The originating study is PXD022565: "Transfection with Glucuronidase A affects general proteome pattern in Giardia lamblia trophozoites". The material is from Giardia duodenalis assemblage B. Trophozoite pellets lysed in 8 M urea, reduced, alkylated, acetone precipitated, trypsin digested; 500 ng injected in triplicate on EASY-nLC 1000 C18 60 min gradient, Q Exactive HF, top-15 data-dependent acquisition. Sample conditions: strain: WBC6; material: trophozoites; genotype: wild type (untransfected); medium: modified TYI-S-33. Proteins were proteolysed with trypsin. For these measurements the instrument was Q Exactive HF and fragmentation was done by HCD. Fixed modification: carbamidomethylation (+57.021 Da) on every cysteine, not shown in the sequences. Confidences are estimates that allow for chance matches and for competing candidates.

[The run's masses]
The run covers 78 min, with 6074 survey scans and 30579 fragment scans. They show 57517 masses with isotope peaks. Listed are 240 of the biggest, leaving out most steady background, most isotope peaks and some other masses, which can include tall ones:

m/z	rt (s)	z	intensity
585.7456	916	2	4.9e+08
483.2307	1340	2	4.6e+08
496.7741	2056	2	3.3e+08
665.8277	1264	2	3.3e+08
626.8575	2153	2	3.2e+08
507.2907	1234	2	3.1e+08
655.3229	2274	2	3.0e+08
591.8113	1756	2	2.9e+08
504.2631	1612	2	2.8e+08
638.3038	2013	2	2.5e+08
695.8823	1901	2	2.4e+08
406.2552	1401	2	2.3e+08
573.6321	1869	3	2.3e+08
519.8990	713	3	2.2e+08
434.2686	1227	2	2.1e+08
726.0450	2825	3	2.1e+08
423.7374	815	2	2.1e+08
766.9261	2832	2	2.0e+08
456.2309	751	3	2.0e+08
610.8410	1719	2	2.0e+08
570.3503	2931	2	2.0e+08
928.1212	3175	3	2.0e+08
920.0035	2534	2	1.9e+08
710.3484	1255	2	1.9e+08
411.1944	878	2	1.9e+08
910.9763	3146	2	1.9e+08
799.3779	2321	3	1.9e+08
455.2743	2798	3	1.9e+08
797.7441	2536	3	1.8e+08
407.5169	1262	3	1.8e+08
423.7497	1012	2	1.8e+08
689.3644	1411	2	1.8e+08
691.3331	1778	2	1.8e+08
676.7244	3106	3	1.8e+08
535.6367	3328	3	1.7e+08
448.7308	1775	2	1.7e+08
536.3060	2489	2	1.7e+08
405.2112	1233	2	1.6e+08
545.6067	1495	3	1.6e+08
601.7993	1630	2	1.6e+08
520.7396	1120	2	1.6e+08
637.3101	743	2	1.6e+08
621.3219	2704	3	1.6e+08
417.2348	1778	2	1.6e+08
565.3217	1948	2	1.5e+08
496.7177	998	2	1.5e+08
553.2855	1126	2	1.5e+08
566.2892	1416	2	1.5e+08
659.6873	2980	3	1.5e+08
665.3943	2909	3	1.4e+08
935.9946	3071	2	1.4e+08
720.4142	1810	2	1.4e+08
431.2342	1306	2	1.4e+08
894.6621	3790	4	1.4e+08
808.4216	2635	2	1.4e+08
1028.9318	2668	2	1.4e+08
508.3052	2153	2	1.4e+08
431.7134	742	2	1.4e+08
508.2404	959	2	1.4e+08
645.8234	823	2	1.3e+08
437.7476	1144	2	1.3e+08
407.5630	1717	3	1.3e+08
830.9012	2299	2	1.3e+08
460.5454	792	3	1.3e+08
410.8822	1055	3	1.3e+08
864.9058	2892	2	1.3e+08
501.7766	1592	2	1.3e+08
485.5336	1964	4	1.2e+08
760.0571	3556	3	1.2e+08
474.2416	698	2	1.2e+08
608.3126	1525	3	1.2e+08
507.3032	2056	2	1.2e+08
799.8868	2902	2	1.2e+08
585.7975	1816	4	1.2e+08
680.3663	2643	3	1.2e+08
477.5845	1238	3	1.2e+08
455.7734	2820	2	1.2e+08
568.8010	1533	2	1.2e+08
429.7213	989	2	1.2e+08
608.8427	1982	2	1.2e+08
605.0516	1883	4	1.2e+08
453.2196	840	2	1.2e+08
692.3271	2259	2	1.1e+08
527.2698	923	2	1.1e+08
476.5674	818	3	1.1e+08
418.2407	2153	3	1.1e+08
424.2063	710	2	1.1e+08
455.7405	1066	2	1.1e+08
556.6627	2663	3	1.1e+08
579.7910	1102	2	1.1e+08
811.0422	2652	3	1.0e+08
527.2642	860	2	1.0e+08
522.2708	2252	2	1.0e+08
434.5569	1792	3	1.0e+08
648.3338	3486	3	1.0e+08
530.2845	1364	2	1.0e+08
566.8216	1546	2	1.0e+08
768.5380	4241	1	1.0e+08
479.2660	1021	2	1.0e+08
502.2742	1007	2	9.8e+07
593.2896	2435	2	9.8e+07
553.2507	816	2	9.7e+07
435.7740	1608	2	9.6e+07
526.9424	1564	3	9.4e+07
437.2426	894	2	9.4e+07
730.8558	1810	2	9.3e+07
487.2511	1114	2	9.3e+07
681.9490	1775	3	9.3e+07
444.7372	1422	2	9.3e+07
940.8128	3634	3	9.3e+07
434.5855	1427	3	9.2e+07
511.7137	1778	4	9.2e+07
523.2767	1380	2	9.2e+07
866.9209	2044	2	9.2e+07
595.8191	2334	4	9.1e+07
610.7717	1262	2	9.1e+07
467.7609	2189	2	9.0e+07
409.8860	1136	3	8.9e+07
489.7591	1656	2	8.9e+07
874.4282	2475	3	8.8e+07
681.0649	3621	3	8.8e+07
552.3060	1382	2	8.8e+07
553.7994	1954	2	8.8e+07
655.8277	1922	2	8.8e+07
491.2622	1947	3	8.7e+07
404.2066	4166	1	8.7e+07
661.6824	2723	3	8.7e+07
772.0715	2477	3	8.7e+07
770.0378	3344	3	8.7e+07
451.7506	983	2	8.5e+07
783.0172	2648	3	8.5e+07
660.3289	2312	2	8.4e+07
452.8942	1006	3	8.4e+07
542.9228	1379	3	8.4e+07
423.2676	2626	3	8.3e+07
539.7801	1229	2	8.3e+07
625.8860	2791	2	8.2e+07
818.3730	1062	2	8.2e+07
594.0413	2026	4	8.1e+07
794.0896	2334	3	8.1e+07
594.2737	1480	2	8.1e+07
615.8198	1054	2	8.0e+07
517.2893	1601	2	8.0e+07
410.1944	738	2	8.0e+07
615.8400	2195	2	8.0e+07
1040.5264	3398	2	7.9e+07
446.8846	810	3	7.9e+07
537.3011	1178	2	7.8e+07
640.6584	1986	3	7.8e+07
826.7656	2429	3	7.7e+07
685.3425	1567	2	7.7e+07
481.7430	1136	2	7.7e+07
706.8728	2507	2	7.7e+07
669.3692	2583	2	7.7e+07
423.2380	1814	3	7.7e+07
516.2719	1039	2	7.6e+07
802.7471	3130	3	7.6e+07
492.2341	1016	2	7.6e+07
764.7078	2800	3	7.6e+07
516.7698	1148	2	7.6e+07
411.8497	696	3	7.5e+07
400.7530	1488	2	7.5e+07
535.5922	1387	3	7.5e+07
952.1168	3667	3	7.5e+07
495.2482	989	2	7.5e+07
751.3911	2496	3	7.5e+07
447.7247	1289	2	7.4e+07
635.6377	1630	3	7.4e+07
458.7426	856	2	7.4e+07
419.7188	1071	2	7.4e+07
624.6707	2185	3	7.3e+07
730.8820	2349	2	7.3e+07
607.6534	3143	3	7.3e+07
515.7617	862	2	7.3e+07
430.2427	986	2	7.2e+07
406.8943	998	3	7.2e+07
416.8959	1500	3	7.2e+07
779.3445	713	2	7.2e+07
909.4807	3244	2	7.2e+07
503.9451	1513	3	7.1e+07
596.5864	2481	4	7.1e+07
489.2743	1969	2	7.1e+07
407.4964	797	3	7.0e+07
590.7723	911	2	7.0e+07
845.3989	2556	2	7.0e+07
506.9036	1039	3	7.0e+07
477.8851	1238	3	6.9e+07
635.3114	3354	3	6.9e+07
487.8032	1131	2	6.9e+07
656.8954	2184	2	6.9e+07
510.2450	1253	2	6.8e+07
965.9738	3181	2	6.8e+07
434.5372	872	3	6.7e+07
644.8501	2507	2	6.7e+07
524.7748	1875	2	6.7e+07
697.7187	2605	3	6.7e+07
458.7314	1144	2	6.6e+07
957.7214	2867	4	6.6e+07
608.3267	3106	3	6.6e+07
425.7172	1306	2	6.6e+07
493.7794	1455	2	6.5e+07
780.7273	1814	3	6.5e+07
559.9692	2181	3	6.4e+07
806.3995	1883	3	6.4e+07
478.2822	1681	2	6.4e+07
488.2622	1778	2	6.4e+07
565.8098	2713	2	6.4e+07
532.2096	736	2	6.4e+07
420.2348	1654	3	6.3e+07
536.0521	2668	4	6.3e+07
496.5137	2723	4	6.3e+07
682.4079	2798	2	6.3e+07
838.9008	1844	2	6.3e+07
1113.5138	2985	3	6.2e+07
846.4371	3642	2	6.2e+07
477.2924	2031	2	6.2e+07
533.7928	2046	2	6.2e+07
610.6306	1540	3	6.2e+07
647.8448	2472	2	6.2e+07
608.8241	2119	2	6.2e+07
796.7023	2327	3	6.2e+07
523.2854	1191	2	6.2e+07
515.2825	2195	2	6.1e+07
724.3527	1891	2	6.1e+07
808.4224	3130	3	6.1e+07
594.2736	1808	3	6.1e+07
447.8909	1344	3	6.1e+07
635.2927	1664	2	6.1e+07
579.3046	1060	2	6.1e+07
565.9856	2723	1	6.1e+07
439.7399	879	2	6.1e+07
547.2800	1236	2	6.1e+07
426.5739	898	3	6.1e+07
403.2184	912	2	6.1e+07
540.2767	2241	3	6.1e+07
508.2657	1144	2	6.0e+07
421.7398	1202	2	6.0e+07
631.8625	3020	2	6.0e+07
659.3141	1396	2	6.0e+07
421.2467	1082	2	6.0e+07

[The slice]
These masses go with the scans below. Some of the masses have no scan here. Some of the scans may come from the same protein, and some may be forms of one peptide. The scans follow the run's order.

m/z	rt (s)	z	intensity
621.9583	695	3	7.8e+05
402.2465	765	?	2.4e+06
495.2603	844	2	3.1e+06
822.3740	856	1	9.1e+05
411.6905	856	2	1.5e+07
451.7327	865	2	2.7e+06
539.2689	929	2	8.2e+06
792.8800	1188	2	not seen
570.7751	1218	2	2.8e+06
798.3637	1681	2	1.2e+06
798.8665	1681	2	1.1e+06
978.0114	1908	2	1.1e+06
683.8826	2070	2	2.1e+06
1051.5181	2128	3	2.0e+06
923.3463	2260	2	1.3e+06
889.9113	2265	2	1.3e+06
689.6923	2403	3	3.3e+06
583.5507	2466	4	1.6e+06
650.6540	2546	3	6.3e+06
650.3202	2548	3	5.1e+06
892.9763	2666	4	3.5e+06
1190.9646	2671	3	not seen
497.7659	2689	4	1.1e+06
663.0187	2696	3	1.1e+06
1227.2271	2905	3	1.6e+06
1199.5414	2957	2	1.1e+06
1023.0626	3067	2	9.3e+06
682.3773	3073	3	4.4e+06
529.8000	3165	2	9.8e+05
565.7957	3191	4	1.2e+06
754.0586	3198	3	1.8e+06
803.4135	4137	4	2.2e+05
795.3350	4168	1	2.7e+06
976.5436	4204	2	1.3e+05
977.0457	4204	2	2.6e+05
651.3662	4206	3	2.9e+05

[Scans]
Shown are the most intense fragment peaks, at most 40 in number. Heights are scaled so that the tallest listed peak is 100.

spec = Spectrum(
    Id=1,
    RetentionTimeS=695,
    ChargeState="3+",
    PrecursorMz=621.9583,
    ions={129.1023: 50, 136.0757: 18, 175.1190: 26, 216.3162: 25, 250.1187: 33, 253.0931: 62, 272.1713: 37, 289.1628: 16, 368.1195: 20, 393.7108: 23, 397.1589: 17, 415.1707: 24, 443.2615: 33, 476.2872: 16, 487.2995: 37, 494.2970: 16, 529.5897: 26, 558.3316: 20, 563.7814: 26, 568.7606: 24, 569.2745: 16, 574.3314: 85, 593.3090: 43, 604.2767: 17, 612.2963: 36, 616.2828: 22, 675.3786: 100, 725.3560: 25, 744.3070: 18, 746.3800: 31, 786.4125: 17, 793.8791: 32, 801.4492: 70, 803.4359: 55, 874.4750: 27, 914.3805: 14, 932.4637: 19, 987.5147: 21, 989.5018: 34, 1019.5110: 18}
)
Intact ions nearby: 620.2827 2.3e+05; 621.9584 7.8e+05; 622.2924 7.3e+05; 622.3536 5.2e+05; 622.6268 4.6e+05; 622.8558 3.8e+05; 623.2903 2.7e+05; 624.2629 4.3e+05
Assignments: y1 = 175.12 | y2 = 272.17 | y4 = 487.30 | y5 = 574.33 | y6 = 675.38 | y7 = 803.44 | y9 = 1019.51 | y13++ = 725.36 | y14++ = 793.88 | y14+++ = 529.59 | b3 = 415.17 | b6 = 744.31 | y7-NH3 = 786.41 | y7-NH3++ = 393.71 | b3-H2O = 397.16 | b8-H2O = 914.38 | a2 = 250.12 | precursor-NH3+++ = 616.28 | Imm-Y = 136.08
Possible identities:
1) NYHNSQTSEQTSSKPR - near certain

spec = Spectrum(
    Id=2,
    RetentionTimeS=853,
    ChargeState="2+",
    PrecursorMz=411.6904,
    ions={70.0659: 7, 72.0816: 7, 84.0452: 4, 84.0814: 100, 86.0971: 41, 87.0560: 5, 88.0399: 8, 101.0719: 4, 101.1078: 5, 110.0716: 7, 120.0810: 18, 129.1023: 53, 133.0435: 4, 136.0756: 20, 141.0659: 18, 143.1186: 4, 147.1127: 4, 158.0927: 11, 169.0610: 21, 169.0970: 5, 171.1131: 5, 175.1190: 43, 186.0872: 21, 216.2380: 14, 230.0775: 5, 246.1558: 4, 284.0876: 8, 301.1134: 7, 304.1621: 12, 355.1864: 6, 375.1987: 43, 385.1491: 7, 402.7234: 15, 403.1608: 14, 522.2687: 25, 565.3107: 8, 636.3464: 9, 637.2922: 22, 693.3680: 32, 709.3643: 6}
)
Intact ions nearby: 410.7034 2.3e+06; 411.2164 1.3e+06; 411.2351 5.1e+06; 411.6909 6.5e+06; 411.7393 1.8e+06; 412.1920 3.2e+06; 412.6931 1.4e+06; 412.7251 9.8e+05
Assignments: y1 = 175.12 | y2 = 304.16 | y3 = 375.20 | y4 = 522.27 | y5 = 637.29 | b2 = 186.09 | b3 = 301.11 | b2-NH3 = 169.06 | b3-NH3 = 284.09 | a2 = 158.09 | Imm-E-H2O = 84.05 | Imm-N = 87.06 | Imm-D = 88.04 | Imm-F = 120.08
Possible identities:
1) ANDFAER - near certain

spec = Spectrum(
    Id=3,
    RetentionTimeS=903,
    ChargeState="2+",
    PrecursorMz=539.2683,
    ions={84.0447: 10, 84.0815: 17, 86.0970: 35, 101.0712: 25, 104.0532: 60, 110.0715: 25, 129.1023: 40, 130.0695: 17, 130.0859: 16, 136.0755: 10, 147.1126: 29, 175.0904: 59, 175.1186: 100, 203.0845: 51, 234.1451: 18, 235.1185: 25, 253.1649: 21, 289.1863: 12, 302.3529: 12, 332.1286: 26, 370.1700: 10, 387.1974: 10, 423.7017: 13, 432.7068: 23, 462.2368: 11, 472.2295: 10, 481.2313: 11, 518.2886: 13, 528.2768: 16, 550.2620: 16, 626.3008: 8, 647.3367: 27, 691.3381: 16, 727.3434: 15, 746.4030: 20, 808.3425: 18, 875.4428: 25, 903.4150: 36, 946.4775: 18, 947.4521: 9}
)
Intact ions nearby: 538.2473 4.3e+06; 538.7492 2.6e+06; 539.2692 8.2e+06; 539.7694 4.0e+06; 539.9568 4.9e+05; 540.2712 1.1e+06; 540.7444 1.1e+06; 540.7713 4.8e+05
Assignments: y1 = 147.11 | y3 = 289.19 | y5 = 518.29 | y6 = 647.34 | y7 = 746.40 | y8 = 875.44 | y9 = 946.48 | b2 = 203.08 | b3 = 332.13 | y1-H2O = 129.10 | y1-NH3 = 130.09 | a2 = 175.09 | Imm-E-H2O = 84.04 | Imm-K-NH3 = 84.08 | Imm-Q = 101.07 | Imm-M = 104.05
Possible identities:
1) MAEVETQAAK - near certain

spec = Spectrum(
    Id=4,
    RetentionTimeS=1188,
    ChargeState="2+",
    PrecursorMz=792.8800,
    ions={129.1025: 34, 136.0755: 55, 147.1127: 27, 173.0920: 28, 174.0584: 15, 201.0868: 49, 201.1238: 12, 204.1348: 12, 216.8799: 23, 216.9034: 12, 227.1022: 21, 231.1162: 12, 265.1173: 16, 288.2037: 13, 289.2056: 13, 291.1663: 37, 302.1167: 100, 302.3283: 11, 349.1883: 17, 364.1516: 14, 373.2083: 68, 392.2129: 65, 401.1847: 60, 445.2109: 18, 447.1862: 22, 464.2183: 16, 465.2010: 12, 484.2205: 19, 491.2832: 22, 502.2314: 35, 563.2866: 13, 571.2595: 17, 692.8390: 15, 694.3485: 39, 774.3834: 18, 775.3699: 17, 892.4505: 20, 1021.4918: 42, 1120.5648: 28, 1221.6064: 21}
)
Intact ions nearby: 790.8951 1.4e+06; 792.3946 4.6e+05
Assignments: y1 = 147.11 | y3 = 373.21 | y7 = 892.45 | y8 = 1021.49 | y9 = 1120.56 | y10 = 1221.61 | y11++ = 692.84 | b2 = 201.09 | b3 = 364.15 | b4 = 465.20 | y1-H2O = 129.10 | b4-H2O = 447.19 | a2 = 173.09 | Imm-Y = 136.08
Possible identities:
1) AEYTVENNYKPEK - near certain

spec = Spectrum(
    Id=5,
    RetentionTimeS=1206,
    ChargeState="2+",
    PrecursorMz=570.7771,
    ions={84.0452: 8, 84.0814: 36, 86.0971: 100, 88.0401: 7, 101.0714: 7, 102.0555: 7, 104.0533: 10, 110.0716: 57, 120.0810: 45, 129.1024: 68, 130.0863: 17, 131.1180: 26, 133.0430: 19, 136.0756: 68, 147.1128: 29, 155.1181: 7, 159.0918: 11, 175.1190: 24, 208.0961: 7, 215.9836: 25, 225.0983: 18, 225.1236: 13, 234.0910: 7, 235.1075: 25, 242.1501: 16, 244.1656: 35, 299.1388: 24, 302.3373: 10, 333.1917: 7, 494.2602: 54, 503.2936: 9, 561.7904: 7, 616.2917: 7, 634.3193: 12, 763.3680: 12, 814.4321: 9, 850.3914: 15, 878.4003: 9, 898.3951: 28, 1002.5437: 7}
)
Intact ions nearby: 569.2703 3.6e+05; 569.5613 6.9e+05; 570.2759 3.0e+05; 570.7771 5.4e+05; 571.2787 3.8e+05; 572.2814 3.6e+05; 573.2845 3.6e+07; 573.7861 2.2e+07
Assignments: y1 = 147.11 | y2 = 333.19 | y4 = 503.29 | y7 = 814.43 | y1-H2O = 129.10 | y1-NH3 = 130.09 | a2 = 299.14 | Imm-K-NH3 = 84.08 | Imm-H = 110.07 | Imm-Y = 136.08 | Imm-W = 159.09
Possible identities:
1) YYSHSAVWK - very likely

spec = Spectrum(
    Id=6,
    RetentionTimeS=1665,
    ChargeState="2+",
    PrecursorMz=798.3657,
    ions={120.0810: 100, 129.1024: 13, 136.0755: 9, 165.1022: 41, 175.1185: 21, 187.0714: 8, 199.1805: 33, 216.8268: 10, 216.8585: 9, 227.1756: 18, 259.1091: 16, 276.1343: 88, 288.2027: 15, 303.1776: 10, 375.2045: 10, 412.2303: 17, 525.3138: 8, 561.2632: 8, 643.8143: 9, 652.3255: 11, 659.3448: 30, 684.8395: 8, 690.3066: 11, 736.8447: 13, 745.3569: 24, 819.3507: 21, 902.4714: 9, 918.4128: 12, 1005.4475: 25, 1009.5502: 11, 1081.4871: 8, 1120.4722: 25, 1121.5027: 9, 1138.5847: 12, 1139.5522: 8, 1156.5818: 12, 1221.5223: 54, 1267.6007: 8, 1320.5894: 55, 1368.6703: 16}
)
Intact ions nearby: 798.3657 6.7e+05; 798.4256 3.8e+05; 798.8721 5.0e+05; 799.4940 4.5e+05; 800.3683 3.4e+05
Assignments: y1 = 175.12 | y2 = 303.18 | y4 = 561.26 | y5 = 690.31 | y6 = 819.35 | y7 = 918.41 | y8 = 1005.45 | y9 = 1120.47 | y10 = 1221.52 | y11 = 1320.59 | b2 = 276.13 | b3 = 375.20 | b2-NH3 = 259.11 | Imm-F = 120.08
Possible identities:
1) FQVTDSVEEEEQR - near certain

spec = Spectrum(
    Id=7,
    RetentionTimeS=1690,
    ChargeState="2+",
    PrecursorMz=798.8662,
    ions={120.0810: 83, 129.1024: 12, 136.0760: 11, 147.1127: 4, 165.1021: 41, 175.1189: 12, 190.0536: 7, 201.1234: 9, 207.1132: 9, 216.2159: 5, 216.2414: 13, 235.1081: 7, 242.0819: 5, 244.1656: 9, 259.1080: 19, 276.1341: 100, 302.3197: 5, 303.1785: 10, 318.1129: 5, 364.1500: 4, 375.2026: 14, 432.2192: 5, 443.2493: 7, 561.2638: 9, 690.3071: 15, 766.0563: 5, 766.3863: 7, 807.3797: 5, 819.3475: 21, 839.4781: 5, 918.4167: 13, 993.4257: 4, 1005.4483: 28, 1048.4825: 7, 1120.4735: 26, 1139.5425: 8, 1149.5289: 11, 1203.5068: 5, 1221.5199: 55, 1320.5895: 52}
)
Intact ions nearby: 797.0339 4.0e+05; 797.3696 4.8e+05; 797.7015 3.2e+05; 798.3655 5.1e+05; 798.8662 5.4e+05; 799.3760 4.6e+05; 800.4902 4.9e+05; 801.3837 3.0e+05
Assignments: y1 = 175.12 | y2 = 303.18 | y3 = 432.22 | y4 = 561.26 | y5 = 690.31 | y6 = 819.35 | y7 = 918.42 | y8 = 1005.45 | y9 = 1120.47 | y10 = 1221.52 | y11 = 1320.59 | b2 = 276.13 | b3 = 375.20 | y10-H2O = 1203.51 | b2-NH3 = 259.11 | internal-VT = 201.12 | Imm-F = 120.08
Possible identities:
1) FQVTDSVEEEEQR as its M+1 isotope - near certain

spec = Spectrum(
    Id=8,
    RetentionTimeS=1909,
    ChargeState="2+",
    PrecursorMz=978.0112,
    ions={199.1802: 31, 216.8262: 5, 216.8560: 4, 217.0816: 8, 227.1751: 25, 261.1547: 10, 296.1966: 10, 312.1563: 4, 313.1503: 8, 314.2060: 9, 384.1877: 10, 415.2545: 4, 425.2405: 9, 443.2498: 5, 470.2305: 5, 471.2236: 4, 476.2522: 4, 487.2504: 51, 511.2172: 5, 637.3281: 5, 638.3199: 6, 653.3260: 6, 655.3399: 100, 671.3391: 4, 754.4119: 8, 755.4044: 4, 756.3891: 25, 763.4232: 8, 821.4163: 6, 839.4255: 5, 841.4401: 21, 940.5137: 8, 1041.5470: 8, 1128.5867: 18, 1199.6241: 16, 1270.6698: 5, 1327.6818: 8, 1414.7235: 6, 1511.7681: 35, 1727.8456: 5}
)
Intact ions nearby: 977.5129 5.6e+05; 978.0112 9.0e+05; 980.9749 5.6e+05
Assignments: y2 = 261.15 | y4 = 487.25 | y6 = 655.34 | y7 = 754.41 | y8 = 841.44 | y9 = 940.51 | y10 = 1041.55 | y11 = 1128.59 | y12 = 1199.62 | y13 = 1270.67 | y14 = 1327.68 | y15 = 1414.72 | y16 = 1511.77 | y16++ = 756.39 | y18 = 1727.85 | b2 = 227.18 | b3 = 314.21 | b4 = 443.25 | y4-NH3 = 470.23 | y6-H2O = 637.33 | y6-NH3 = 638.32 | b3-H2O = 296.20 | b4-H2O = 425.24 | a2 = 199.18 | a4 = 415.25 | internal-SE = 217.08 | internal-PSGA = 313.15 | internal-PSGAA = 384.19
Possible identities:
1) LISEPSGAASTVSVPAPENK as its M+1 isotope - near certain

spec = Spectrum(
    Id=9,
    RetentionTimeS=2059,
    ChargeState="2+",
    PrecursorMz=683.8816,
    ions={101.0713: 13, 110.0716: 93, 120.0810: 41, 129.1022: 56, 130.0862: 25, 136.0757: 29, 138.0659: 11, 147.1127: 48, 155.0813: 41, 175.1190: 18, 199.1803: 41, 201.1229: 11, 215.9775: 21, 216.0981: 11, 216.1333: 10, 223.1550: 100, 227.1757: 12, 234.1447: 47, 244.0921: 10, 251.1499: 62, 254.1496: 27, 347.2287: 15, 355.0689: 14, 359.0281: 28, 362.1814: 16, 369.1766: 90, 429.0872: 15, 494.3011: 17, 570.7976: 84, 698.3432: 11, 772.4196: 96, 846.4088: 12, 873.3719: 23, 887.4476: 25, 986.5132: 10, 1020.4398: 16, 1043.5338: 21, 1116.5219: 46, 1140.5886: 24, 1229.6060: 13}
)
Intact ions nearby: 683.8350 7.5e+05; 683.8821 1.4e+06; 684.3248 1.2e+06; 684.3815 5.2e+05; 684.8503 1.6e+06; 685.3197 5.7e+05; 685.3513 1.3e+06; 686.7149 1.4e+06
Assignments: y1 = 147.11 | y3 = 347.23 | y8 = 772.42 | y9 = 887.45 | y10 = 986.51 | y11 = 1043.53 | y12 = 1140.59 | y12++ = 570.80 | b2 = 227.18 | y1-H2O = 129.10 | y1-NH3 = 130.09 | a2 = 199.18 | internal-PGV = 254.15 | internal-PGVD = 369.18
Possible identities:
1) ILPGVDPEGAASIK - near certain
Looks chimeric with: HIENYTDFLSK, charge 2, m/z 683.84; its peaks: y2 = 234.14 | b2 = 251.15 | b7 = 873.37 | b8 = 1020.44 | y9 = 1116.52 | y10 = 1229.61

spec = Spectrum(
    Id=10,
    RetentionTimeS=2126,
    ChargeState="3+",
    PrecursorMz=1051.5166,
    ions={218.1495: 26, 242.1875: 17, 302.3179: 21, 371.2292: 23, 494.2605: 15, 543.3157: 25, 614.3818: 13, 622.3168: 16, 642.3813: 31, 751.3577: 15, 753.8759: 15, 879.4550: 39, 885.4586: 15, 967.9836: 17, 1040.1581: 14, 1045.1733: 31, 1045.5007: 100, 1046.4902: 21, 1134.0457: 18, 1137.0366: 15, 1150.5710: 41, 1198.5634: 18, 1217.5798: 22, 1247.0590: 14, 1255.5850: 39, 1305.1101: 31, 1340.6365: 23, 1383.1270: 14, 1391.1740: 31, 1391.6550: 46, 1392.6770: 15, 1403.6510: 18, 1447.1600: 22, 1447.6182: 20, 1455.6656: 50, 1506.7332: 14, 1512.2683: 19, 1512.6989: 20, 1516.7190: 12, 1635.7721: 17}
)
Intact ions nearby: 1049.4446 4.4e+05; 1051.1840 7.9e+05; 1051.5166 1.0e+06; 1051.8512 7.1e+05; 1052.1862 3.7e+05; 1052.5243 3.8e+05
Assignments: no assignments
Possible identities: not identified

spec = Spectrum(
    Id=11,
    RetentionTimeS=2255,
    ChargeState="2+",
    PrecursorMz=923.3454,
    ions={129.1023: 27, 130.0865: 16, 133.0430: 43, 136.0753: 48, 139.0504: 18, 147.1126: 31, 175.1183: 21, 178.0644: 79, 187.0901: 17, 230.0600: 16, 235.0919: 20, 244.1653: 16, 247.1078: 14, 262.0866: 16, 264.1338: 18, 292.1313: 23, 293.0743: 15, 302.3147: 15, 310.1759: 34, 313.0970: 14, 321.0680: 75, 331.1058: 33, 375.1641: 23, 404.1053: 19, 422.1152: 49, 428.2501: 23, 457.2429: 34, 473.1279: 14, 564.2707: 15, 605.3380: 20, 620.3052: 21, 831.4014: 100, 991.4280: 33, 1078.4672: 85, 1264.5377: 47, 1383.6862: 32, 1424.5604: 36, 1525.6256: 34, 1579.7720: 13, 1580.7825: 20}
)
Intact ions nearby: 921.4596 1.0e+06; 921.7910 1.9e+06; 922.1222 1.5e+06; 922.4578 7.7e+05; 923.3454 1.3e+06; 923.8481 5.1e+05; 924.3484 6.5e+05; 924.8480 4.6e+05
Assignments: y1 = 147.11 | y2 = 310.18 | y3 = 457.24 | y4 = 620.31 | y6 = 831.40 | y7 = 991.43 | y8 = 1078.47 | y9 = 1264.54 | y10 = 1424.56 | y11 = 1525.63 | b2 = 321.07 | b3 = 422.12 | y1-H2O = 129.10 | y1-NH3 = 130.09 | b3-H2O = 404.11 | a1 = 133.04 | a2 = 293.07 | internal-CT = 262.09 | internal-PNY = 375.16 | Imm-Y = 136.08
Possible identities:
1) CCTCWSCPNYFYK - near certain

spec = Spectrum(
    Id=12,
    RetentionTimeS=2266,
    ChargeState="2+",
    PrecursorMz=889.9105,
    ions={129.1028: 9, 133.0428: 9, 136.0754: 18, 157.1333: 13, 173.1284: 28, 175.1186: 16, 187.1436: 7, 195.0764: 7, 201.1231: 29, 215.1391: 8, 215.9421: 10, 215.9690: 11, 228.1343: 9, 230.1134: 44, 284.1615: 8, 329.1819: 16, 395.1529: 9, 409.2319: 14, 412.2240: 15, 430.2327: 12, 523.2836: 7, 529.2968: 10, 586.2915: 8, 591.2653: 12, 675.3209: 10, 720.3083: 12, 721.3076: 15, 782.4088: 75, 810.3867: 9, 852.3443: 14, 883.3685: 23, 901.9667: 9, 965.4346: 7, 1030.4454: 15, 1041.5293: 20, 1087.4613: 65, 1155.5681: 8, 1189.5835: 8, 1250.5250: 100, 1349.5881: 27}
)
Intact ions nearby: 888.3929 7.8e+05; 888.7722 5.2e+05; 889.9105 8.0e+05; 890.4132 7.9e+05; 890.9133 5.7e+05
Assignments: y1 = 175.12 | y4 = 591.27 | y5 = 720.31 | y6 = 883.37 | y7 = 1030.45 | y8 = 1087.46 | y9 = 1250.53 | y10 = 1349.59 | b2 = 201.12 | b4 = 430.23 | b5 = 529.30 | b3-H2O = 284.16 | a2 = 173.13 | internal-IT-CO = 187.14 | internal-IT = 215.14 | internal-QV = 228.13 | internal-TQ = 230.11 | internal-TQV = 329.18 | Imm-C(cam) = 133.04 | Imm-Y = 136.08
Possible identities:
1) SITQVYGFYEQCQR - near certain

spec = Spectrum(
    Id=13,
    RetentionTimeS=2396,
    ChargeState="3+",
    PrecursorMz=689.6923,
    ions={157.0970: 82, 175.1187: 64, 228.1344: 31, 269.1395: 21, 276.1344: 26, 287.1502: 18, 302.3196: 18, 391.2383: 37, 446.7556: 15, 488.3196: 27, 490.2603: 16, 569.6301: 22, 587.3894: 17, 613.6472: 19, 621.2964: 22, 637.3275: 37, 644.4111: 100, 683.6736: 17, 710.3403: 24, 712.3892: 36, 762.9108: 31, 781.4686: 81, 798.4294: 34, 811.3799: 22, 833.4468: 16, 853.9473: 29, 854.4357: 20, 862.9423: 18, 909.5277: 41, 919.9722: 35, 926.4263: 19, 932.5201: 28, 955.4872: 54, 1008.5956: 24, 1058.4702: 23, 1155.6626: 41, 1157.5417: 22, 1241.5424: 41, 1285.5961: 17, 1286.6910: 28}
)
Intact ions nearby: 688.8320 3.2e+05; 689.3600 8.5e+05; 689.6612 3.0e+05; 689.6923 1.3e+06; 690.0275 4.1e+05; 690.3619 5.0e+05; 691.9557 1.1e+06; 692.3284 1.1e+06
Assignments: no assignments
Possible identities: unknown

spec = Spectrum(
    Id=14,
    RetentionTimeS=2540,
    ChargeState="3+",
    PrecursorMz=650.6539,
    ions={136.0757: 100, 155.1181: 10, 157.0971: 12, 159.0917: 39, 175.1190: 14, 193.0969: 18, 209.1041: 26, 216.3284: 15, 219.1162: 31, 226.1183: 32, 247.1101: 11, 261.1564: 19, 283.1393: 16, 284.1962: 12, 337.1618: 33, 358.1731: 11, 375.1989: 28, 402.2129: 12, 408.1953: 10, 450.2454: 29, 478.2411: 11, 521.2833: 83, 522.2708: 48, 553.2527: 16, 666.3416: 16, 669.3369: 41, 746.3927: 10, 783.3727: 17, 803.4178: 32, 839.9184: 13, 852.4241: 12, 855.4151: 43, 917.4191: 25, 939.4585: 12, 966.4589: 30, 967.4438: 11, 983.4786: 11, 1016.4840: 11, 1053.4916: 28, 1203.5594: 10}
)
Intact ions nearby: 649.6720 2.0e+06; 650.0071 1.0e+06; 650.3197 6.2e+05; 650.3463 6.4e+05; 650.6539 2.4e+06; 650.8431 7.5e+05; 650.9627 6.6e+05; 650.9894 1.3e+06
Assignments: y2 = 261.16 | y3 = 375.20 | y4 = 522.27 | y5 = 669.34 | y6 = 855.42 | y7 = 983.48 | y9 = 1203.56 | y15++ = 939.46 | b2 = 209.10 | b3 = 337.16 | b4 = 450.25 | b5 = 521.28 | b7 = 746.39 | b8 = 803.42 | b8++ = 402.21 | y3-NH3 = 358.17 | internal-PQ = 226.12 | internal-PQG = 283.14 | Imm-Y = 136.08 | Imm-W = 159.09
Possible identities:
1) AHQLAPQGYQWFFNNK as its M+1 isotope - near certain

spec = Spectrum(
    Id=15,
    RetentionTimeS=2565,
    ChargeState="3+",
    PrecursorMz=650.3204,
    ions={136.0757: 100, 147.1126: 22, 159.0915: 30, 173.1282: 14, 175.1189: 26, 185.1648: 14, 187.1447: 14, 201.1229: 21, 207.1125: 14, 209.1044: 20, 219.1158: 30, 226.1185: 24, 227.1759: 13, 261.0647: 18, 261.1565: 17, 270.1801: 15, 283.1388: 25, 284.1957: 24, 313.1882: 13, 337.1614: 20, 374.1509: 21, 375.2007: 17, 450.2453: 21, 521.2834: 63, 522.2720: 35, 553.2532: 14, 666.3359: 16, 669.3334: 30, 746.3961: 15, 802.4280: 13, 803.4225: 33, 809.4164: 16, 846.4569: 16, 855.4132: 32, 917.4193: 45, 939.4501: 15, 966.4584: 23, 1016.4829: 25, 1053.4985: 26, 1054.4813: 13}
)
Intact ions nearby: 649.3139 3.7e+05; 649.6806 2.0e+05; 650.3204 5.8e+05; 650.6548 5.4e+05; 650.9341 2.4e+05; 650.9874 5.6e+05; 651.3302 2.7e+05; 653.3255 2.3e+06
Assignments: y1 = 147.11 | y2 = 261.16 | y3 = 375.20 | y4 = 522.27 | y5 = 669.33 | y6 = 855.41 | y15++ = 939.45 | b2 = 209.10 | b3 = 337.16 | b4 = 450.25 | b5 = 521.28 | b7 = 746.40 | b8 = 803.42 | y7-NH3 = 966.46 | internal-PQ = 226.12 | internal-PQG = 283.14 | internal-QLA = 313.19 | Imm-Y = 136.08 | Imm-W = 159.09
Possible identities:
1) AHQLAPQGYQWFFNNK - near certain

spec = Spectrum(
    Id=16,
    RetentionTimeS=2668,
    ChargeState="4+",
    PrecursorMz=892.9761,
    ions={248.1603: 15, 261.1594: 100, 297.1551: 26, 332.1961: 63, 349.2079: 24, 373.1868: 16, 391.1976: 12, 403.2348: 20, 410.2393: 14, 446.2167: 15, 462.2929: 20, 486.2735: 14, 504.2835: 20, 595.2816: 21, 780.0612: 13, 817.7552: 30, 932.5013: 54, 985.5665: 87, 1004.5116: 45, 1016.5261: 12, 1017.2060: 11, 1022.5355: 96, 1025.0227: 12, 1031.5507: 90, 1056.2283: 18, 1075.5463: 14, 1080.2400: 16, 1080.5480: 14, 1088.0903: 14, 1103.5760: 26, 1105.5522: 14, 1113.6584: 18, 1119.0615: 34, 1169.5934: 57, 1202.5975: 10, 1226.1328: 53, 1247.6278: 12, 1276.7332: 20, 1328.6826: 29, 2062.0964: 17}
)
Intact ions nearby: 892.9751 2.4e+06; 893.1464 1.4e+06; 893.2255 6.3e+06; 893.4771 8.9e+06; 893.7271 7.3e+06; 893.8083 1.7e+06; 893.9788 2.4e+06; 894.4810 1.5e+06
Assignments: y2 = 248.16 | y3 = 349.21 | y4 = 462.29 | y9 = 985.57 | y10 = 1113.66 | y11 = 1276.73 | y17++ = 932.50 | y19 = 2062.10 | y19++ = 1031.55 | y20++ = 1088.09 | y25++ = 1328.68 | y29+++ = 1022.54 | y30+++ = 1056.23 | y32+++ = 1103.58 | b2 = 261.16 | b3 = 332.20 | b4 = 403.23 | b5 = 504.28 | b21++ = 1016.53 | b5-H2O = 486.27 | internal-PQA = 297.16 | internal-PQAI = 410.24
Possible identities:
1) FIAATPQAIGGTEHIPTPGTANFYKPQNAILTTK - very likely

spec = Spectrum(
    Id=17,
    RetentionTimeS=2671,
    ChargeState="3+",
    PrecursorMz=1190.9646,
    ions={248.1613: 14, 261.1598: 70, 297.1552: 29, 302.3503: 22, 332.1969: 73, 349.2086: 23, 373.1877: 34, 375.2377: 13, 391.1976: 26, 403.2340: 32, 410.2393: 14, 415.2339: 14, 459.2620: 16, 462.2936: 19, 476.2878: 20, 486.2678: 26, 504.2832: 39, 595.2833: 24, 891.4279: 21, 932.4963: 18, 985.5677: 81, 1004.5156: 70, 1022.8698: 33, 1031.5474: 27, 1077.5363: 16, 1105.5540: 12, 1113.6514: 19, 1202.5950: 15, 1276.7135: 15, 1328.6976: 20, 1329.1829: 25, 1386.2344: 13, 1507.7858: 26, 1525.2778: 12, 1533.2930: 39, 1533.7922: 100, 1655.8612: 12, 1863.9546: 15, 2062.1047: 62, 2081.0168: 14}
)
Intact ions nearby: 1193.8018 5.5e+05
Assignments: y2 = 248.16 | y3 = 349.21 | y4 = 462.29 | y9 = 985.57 | y10 = 1113.65 | y11 = 1276.71 | y17++ = 932.50 | y19 = 2062.10 | y19++ = 1031.55 | y25++ = 1328.70 | y29++ = 1533.29 | b2 = 261.16 | b3 = 332.20 | b4 = 403.23 | b5 = 504.28 | b15 = 1507.79 | b5-H2O = 486.27 | a4 = 375.24 | a5 = 476.29 | internal-PQA = 297.16 | internal-PQAI = 410.24 | y29++ M+1 = 1533.79
Possible identities:
1) FIAATPQAIGGTEHIPTPGTANFYKPQNAILTTK as its M+2 isotope - very likely

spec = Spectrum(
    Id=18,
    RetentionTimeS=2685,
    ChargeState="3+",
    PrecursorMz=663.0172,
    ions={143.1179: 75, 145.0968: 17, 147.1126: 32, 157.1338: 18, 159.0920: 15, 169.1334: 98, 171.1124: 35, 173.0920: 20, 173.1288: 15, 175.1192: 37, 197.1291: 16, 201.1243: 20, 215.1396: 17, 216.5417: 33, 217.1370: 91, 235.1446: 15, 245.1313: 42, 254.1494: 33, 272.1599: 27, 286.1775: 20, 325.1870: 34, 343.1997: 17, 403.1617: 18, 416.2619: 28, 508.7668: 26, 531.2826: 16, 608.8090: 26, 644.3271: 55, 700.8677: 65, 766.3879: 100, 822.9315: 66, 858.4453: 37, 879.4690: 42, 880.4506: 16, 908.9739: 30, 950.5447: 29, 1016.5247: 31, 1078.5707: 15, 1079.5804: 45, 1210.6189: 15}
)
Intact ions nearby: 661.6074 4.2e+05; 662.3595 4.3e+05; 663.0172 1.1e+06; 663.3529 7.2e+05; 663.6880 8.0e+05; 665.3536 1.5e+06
Assignments: y1 = 175.12 | y4 = 416.26 | y5 = 531.28 | y8 = 879.47 | y9 = 1016.52 | y9++ = 508.77 | y11++ = 608.81 | y12++ = 644.33 | y13++ = 700.87 | y14++ = 766.39 | y15++ = 822.93 | y16++ = 858.45 | y17++ = 908.97 | b2 = 171.11 | b3 = 272.16 | b4 = 343.20 | b3-H2O = 254.15 | b4-H2O = 325.19 | a2 = 143.12 | internal-TA-CO = 145.10 | internal-TA = 173.09 | internal-IT-H2O = 197.13 | internal-IT = 215.14 | internal-LM-CO = 217.14 | internal-LM = 245.13 | internal-ITA = 286.18
Possible identities:
1) GITALMLAAEHGYKDVAAR - near certain

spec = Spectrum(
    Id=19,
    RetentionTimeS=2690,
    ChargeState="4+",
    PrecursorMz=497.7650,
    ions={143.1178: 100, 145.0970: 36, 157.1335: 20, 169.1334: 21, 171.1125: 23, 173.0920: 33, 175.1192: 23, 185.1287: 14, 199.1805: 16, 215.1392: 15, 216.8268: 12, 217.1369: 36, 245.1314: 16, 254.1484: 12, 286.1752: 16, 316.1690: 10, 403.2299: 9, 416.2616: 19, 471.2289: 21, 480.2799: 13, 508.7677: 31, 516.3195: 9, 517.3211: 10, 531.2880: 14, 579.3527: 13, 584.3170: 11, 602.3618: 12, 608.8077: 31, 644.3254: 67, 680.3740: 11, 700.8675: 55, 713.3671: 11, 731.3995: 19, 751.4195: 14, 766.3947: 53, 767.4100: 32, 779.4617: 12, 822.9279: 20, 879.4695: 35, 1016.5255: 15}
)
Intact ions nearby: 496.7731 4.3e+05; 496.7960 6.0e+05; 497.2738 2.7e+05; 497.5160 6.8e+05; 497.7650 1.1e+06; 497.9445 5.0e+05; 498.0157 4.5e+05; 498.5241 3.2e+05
Assignments: y1 = 175.12 | y4 = 416.26 | y5 = 531.29 | y8 = 879.47 | y9 = 1016.53 | y9++ = 508.77 | y11++ = 608.81 | y12++ = 644.33 | y13++ = 700.87 | y14++ = 766.39 | y15++ = 822.93 | b2 = 171.11 | b3-H2O = 254.15 | a2 = 143.12 | internal-TA-CO = 145.10 | internal-AL-CO = 157.13 | internal-TA = 173.09 | internal-AL = 185.13 | internal-IT = 215.14 | internal-LM-CO = 217.14 | internal-LM = 245.13 | internal-ITA = 286.18 | internal-ALM = 316.17
Possible identities:
1) GITALMLAAEHGYKDVAAR as its M+1 isotope - near certain

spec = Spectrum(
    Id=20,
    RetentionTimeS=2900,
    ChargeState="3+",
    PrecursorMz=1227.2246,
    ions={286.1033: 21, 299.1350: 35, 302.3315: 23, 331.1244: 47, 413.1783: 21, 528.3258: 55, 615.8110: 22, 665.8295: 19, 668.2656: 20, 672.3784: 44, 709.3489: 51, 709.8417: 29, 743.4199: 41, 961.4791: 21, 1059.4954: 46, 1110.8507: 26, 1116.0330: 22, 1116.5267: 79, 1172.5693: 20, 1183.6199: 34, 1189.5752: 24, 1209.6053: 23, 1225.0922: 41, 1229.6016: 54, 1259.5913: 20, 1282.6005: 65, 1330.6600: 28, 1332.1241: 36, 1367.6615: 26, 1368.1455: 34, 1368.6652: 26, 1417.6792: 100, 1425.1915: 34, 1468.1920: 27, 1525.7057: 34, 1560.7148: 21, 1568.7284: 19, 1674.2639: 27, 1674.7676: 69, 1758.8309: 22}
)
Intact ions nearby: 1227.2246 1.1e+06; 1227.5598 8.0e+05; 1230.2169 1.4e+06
Assignments: y4 = 528.33 | y6 = 672.38 | y7 = 743.42 | y9 = 961.48 | y11 = 1172.57 | y12 = 1229.60 | y13 = 1330.66 | y13++ = 665.83 | y14 = 1417.68 | y14++ = 709.35 | y17 = 1758.83 | y20++ = 1059.50 | y21++ = 1116.03 | y22++ = 1189.58 | y23++ = 1225.09 | y24++ = 1282.60 | y25++ = 1332.12 | y26++ = 1367.66 | y28++ = 1468.19 | y30++ = 1568.73 | y32++ = 1674.77 | b4 = 331.12 | internal-PNS = 299.14 | y21++ M+1 = 1116.53
Possible identities:
1) DAGSPN[+0.9840]SNSNAVDAFINNMNNISTGPNSMAGSPQRK as its M+1 isotope - toss-up
2) DAGSPNSN[+0.9840]SNAVDAFINNMNNISTGPNSMAGSPQRK as its M+1 isotope - long shot
3) DAGSPNSNSNAVDAFINNMNNISTGPNSMAGSPQRK as its M+2 isotope - long shot

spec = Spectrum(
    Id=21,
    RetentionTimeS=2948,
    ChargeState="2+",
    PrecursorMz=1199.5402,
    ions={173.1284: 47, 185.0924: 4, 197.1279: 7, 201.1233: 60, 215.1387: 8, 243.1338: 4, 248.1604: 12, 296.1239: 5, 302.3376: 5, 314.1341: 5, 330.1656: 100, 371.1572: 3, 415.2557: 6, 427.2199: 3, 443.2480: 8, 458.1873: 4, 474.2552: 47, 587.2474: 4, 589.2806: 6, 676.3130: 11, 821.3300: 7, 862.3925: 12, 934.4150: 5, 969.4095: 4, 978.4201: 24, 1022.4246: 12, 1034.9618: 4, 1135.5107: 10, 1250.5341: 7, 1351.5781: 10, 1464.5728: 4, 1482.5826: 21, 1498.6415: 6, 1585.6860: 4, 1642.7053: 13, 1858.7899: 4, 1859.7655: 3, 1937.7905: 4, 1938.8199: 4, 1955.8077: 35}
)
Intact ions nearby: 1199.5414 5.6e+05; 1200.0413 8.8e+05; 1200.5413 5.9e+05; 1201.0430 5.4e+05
Assignments: y2 = 248.16 | y4 = 474.26 | y5 = 589.28 | y6 = 676.31 | y7 = 862.39 | y8 = 1022.42 | y9 = 1135.51 | y10 = 1250.53 | y11 = 1351.58 | y12 = 1498.64 | y13 = 1585.69 | y14 = 1642.71 | y16 = 1858.79 | y17++ = 978.42 | y18++ = 1034.96 | b2 = 201.12 | b3 = 330.17 | b4 = 443.25 | y17-NH3 = 1938.82 | y17-H2O++ = 969.41 | a2 = 173.13 | a4 = 415.26 | internal-PS = 185.09 | internal-IE-CO = 215.14 | internal-IE = 243.13 | internal-PSE-H2O = 296.12 | internal-PSE = 314.13 | internal-PSEG = 371.16 | internal-EIPS = 427.22 | internal-PSEGS = 458.19
Possible identities:
1) SIEIPSEGSFTDLCWSDPETK - near certain

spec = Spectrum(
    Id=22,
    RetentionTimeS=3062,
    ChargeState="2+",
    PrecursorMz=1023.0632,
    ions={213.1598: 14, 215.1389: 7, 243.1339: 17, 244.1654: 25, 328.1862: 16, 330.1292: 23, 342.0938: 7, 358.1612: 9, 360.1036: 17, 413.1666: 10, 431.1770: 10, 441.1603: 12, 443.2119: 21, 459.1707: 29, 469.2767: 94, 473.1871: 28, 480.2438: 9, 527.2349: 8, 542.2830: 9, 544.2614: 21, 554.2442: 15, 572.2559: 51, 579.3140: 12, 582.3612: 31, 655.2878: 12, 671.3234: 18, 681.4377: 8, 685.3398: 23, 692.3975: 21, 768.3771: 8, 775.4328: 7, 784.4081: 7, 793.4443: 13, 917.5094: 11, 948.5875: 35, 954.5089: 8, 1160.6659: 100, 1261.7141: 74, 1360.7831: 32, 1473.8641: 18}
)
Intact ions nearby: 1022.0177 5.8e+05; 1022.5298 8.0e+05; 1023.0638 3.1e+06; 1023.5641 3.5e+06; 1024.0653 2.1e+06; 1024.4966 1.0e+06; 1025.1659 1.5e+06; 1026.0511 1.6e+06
Assignments: y2 = 244.17 | y5 = 469.28 | y6 = 582.36 | y10 = 948.59 | y12 = 1160.67 | y13 = 1261.71 | y14 = 1360.78 | y15 = 1473.86 | b2 = 243.13 | b3 = 358.16 | b4 = 473.19 | b5 = 572.26 | b6 = 685.34 | b7 = 784.41 | b5-H2O = 554.24 | a2 = 215.14 | a5 = 544.26 | internal-VL = 213.16 | internal-DVL = 328.19 | internal-DDV = 330.13 | internal-EDD-H2O = 342.09 | internal-EDD = 360.10 | internal-DDVL = 443.21 | internal-EDDV = 459.17 | internal-PDGPI = 480.24 | internal-PDGPIV = 579.31
Possible identities:
1) IEDDVLVTPDGPIVLPGAPK - near certain

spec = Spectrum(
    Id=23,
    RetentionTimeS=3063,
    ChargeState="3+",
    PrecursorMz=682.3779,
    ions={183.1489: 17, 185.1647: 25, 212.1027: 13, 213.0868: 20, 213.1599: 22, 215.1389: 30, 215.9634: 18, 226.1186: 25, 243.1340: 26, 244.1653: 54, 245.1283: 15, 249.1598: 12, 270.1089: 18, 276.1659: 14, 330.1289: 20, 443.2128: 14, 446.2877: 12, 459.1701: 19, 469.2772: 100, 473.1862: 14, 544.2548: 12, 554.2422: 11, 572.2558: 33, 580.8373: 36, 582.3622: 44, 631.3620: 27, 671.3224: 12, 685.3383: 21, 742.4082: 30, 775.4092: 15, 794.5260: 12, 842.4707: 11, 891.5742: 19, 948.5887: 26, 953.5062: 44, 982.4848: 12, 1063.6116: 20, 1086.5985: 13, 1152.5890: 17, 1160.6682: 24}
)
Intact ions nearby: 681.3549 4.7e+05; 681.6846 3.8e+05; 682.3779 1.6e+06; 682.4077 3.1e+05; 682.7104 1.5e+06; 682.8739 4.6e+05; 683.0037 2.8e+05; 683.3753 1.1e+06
The same neutral mass as scan 22, at another charge and at about the same time. Shared peaks include that scan's b4, b5, b6, y2, y5, y6, y10 and y12.
Assignments: y2 = 244.17 | y5 = 469.28 | y6 = 582.36 | y9 = 891.57 | y9++ = 446.29 | y10 = 948.59 | y11 = 1063.61 | y12 = 1160.67 | y12++ = 580.84 | y13++ = 631.36 | b2 = 243.13 | b4 = 473.19 | b5 = 572.26 | b6 = 685.34 | b5-H2O = 554.24 | a2 = 215.14 | internal-VL-CO = 185.16 | internal-PD = 213.09 | internal-VL = 213.16 | internal-PGA = 226.12 | internal-PDG = 270.11 | internal-DDV = 330.13 | internal-DDVL = 443.21 | internal-EDDV = 459.17
Possible identities:
1) IEDDVLVTPDGPIVLPGAPK - near certain

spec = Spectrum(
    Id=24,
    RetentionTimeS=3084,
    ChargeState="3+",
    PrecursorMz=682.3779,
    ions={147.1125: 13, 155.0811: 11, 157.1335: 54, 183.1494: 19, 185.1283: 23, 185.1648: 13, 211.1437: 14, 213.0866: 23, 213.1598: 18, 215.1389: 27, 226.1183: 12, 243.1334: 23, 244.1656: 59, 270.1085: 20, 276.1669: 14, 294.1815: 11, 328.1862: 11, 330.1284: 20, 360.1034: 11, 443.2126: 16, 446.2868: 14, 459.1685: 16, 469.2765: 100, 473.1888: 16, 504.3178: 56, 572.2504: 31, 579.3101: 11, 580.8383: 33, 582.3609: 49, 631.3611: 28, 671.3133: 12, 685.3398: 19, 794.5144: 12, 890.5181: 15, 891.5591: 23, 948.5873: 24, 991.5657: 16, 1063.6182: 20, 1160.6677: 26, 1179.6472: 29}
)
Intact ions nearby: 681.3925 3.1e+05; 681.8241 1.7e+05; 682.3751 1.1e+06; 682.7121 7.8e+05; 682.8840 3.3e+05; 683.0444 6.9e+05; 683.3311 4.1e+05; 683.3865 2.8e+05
Same precursor as scan 23 and at about the same time. Shared peaks include that scan's y6, y9, y9++, y10, y11, y12, y12++ and y13++.
Assignments: y1 = 147.11 | y2 = 244.17 | y5 = 469.28 | y6 = 582.36 | y8 = 794.51 | y9 = 891.56 | y9++ = 446.29 | y10 = 948.59 | y11 = 1063.62 | y12 = 1160.67 | y12++ = 580.84 | y13++ = 631.36 | b2 = 243.13 | b4 = 473.19 | b5 = 572.25 | b6 = 685.34 | a2 = 215.14 | internal-GP = 155.08 | internal-PI-CO = 183.15 | internal-VL-CO = 185.16 | internal-PI = 211.14 | internal-PD = 213.09 | internal-VL = 213.16 | internal-PGA = 226.12 | internal-PDG = 270.11 | internal-DVL = 328.19 | internal-DDV = 330.13 | internal-EDD = 360.10 | internal-DDVL = 443.21 | internal-EDDV = 459.17 | internal-PDGPIV = 579.31
Possible identities:
1) IEDDVLVTPDGPIVLPGAPK - near certain

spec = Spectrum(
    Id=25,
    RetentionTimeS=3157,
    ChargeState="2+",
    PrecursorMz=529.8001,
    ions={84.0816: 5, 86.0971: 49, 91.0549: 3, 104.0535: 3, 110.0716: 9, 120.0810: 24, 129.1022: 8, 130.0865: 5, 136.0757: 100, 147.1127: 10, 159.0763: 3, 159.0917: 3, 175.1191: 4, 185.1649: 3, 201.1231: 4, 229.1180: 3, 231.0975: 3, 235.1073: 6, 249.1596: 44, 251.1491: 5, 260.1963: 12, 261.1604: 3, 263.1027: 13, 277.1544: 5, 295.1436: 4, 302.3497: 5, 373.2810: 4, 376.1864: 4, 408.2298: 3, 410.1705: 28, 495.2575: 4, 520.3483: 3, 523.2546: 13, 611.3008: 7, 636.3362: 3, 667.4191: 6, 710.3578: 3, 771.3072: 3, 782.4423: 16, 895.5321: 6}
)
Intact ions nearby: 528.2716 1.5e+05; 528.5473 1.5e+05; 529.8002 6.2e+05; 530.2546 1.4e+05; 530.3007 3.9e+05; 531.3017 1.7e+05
Assignments: y1 = 147.11 | y2 = 260.20 | y3 = 373.28 | y4 = 520.35 | y5 = 667.42 | y6 = 782.44 | y7 = 895.53 | b2 = 277.15 | y1-H2O = 129.10 | y1-NH3 = 130.09 | a2 = 249.16 | internal-LD-CO = 201.12 | internal-LD = 229.12 | internal-DF-CO = 235.11 | internal-FI = 261.16 | internal-DF = 263.10 | internal-FF = 295.14 | internal-LDF = 376.19 | internal-FFI = 408.23 | internal-DFF = 410.17 | internal-LDFF = 523.25 | Imm-K-NH3 = 84.08 | Imm-L/I = 86.10 | Imm-F = 120.08 | Imm-Y = 136.08
Possible identities:
1) YLDFFIIK - near certain

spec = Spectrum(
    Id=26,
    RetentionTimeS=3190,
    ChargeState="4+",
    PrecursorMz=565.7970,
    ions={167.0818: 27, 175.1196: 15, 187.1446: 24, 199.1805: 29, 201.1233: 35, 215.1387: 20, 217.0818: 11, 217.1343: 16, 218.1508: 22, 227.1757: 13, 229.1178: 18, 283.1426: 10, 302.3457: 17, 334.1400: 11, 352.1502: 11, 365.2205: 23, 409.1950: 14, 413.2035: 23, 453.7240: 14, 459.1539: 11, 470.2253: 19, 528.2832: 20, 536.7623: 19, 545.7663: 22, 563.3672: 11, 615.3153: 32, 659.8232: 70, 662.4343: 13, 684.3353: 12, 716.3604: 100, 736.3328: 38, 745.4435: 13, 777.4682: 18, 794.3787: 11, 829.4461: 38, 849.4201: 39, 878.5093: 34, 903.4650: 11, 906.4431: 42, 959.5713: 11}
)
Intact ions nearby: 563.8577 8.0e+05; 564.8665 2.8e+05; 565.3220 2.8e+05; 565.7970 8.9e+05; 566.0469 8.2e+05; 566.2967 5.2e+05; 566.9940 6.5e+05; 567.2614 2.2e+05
Assignments: y2 = 218.15 | y3 = 365.22 | y4 = 528.28 | y5 = 615.32 | y6 = 716.36 | y7 = 829.45 | b3 = 409.20 | b6 = 736.33 | b7 = 849.42 | b8 = 906.44 | b8++ = 453.72 | b10++ = 545.77 | b12++ = 659.82 | y2-NH3 = 201.12 | b10-H2O++ = 536.76 | internal-LT-CO = 187.14 | internal-LL-CO = 199.18 | internal-LT = 215.14 | internal-LL = 227.18 | internal-LD = 229.12 | internal-TSY-H2O = 334.14 | internal-TSY = 352.15 | internal-PSLD = 413.20
Possible identities:
1) HRDPTEIGPSLDLLTSYFAK - near certain

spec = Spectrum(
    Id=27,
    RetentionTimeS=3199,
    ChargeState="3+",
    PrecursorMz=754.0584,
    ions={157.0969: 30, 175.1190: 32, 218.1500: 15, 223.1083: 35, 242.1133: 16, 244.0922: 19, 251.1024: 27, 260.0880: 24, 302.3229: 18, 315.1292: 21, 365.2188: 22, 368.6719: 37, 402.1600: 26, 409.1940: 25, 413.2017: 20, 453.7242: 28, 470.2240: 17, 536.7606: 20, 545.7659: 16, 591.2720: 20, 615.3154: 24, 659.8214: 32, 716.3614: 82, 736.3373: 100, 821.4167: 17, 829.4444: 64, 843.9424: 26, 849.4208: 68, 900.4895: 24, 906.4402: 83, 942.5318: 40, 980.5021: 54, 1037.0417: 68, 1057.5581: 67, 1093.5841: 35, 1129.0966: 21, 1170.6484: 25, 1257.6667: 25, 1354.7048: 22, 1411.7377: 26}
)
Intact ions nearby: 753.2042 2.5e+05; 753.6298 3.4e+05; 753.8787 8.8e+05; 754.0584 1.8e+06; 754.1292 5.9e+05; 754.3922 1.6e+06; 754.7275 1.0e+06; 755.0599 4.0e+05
Same neutral mass as scan 26, in a different charge state and at about the same time. The peaks in common include scan 26's b8++, b10++, b12++, y2, y3, y5, y6 and y7.
Assignments: y2 = 218.15 | y3 = 365.22 | y5 = 615.32 | y6 = 716.36 | y7 = 829.44 | y8 = 942.53 | y9 = 1057.56 | y10 = 1170.65 | y11 = 1257.67 | y13 = 1411.74 | b3 = 409.19 | b6 = 736.34 | b6++ = 368.67 | b7 = 849.42 | b8 = 906.44 | b8++ = 453.72 | b10++ = 545.77 | b12++ = 659.82 | b10-H2O++ = 536.76 | internal-SY-CO = 223.11 | internal-GPS = 242.11 | internal-SY = 251.10 | internal-PSLD = 413.20
Possible identities:
1) HRDPTEIGPSLDLLTSYFAK - near certain

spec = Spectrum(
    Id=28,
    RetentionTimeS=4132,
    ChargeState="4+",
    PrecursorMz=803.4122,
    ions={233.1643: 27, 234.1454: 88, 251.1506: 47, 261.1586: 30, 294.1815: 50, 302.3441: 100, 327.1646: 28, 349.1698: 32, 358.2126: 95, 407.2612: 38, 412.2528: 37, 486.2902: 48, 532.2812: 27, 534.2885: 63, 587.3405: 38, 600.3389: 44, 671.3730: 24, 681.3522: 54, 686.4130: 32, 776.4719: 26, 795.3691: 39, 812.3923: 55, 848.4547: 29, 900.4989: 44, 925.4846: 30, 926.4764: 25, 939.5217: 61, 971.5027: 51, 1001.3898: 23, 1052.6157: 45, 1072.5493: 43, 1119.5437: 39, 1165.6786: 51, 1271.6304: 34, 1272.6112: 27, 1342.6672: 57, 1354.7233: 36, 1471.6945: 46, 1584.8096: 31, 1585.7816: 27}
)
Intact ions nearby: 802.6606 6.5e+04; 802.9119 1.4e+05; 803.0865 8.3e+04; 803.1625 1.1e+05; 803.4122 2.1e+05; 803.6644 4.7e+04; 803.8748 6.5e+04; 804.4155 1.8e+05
Assignments: y2 = 234.15 | y3 = 349.17 | y5 = 534.29 | y6 = 681.35 | y7 = 812.39 | y8 = 925.48 | y9 = 1072.55 | y11 = 1271.63 | y12 = 1342.67 | y14 = 1584.81 | y17++ = 971.50 | b6 = 795.37 | b10 = 1119.54 | internal-PPV = 294.18 | internal-FPL = 358.21 | internal-PLFLE = 600.34 | internal-PLFLEA = 671.37
Possible identities:
1) YNKEYPPVAGFPLFLEAAQFLMFGKDSK as its M+3 isotope - very likely

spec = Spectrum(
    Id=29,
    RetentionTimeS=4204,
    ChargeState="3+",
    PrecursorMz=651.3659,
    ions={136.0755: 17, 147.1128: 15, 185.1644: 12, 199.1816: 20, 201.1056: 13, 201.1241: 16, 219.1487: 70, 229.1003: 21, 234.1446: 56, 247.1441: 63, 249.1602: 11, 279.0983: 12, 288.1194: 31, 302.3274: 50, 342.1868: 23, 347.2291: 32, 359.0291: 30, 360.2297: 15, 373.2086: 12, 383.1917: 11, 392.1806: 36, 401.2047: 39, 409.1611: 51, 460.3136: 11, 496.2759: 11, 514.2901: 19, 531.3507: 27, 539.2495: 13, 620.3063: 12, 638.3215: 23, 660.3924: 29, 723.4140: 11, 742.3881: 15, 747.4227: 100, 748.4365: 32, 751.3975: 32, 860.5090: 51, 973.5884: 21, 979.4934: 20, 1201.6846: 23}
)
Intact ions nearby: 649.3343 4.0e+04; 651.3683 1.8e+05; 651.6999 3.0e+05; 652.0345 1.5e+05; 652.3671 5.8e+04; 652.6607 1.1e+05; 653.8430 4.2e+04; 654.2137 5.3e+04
Assignments: y1 = 147.11 | y2 = 234.14 | y3 = 347.23 | y4 = 460.31 | y5 = 531.35 | y6 = 660.39 | y7 = 747.42 | y8 = 860.51 | y9 = 973.59 | y11 = 1201.68 | b2 = 247.14 | b3 = 360.23 | b5 = 638.32 | b6 = 751.40 | b8 = 979.49 | b5-H2O = 620.31 | a2 = 219.15 | internal-PM-CO = 201.11 | internal-LS = 201.12 | internal-PM = 229.10 | internal-YD = 279.10 | internal-SEA = 288.12 | internal-LPM = 342.19 | internal-IYD = 392.18 | internal-LSEA = 401.20 | internal-FIYD = 539.25 | Imm-Y = 136.08
Possible identities:
1) VFIYDLPMLLSEALISK - near certain

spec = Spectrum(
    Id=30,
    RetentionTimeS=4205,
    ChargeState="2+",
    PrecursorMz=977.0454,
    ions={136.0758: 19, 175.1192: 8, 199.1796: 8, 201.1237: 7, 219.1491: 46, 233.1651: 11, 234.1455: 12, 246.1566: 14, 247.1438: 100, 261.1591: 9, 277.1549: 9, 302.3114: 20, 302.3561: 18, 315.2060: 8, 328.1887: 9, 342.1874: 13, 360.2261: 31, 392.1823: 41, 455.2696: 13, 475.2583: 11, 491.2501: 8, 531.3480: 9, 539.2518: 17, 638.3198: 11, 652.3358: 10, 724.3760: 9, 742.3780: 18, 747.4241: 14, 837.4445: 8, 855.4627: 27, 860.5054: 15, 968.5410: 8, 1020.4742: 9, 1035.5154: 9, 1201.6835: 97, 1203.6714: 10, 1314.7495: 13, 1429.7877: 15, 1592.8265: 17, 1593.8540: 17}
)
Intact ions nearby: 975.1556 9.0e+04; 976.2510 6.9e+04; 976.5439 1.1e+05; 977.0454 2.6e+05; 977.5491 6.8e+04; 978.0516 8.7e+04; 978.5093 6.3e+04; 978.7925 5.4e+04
Assignments: y2 = 234.15 | y5 = 531.35 | y7 = 747.42 | y8 = 860.51 | y11 = 1201.68 | y12 = 1314.75 | y13 = 1429.79 | b2 = 247.14 | b3 = 360.23 | b5 = 638.32 | a2 = 219.15 | internal-LS = 201.12 | internal-FI-CO = 233.17 | internal-FI = 261.16 | internal-IY = 277.15 | internal-IYD = 392.18 | internal-LPML = 455.27 | internal-FIYD = 539.25 | Imm-Y = 136.08
Possible identities:
1) VFIYDLPMLLSEALISK as its M+1 isotope - near certain

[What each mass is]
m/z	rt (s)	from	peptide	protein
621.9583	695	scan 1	NYHNSQTSEQTSSKPR	-
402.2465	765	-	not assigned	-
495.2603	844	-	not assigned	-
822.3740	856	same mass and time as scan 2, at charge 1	ANDFAER	-
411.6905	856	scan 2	ANDFAER	-
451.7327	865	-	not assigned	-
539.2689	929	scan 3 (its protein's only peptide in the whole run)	MAEVETQAAK	Uncharacterized protein (A0A132NYI2) (rests on one peptide)
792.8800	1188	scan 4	AEYTVENNYKPEK	-
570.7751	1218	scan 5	YYSHSAVWK	Serine/threonine-protein phosphatase (A0A132NVW0)
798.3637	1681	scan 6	FQVTDSVEEEEQR	-
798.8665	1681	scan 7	FQVTDSVEEEEQR as its M+1 isotope	-
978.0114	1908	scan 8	LISEPSGAASTVSVPAPENK as its M+1 isotope	-
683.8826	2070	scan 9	ILPGVDPEGAASIK	-
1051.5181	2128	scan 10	not assigned	-
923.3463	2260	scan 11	CCTCWSCPNYFYK	Serine/threonine-protein phosphatase (A0A132NVW0)
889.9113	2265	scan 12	SITQVYGFYEQCQR	Serine/threonine-protein phosphatase (A0A132NVW0)
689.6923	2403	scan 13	not assigned	-
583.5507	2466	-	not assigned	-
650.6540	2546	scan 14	AHQLAPQGYQWFFNNK as its M+1 isotope	Serine/threonine-protein phosphatase (A0A132NVW0)
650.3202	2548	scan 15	AHQLAPQGYQWFFNNK	Serine/threonine-protein phosphatase (A0A132NVW0)
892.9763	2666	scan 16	FIAATPQAIGGTEHIPTPGTANFYKPQNAILTTK	-
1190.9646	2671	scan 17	FIAATPQAIGGTEHIPTPGTANFYKPQNAILTTK as its M+2 isotope	-
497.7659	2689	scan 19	GITALMLAAEHGYKDVAAR as its M+1 isotope	-
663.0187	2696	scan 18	GITALMLAAEHGYKDVAAR	-
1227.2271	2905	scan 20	DAGSPN[+0.9840]SNSNAVDAFINNMNNISTGPNSMAGSPQRK as its M+1 isotope (uncertain)	-
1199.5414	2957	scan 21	SIEIPSEGSFTDLCWSDPETK	Serine/threonine-protein phosphatase (A0A132NVW0)
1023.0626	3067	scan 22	IEDDVLVTPDGPIVLPGAPK	-
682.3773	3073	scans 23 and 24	IEDDVLVTPDGPIVLPGAPK	-
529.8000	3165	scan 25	YLDFFIIK	-
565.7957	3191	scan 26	HRDPTEIGPSLDLLTSYFAK	-
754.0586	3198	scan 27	HRDPTEIGPSLDLLTSYFAK	-
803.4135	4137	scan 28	YNKEYPPVAGFPLFLEAAQFLMFGKDSK as its M+3 isotope	-
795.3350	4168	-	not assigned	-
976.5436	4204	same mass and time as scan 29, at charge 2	VFIYDLPMLLSEALISK	-
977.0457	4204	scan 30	VFIYDLPMLLSEALISK as its M+1 isotope	-
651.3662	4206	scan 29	VFIYDLPMLLSEALISK	-

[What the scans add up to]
- Scans 5, 11, 12, 14, 15 and 21: 5 peptides of Serine/threonine-protein phosphatase (QR46_1769, A0A132NVW0). These scans cover residues 150-172, 214-234 and 269-297 of its 339 residues.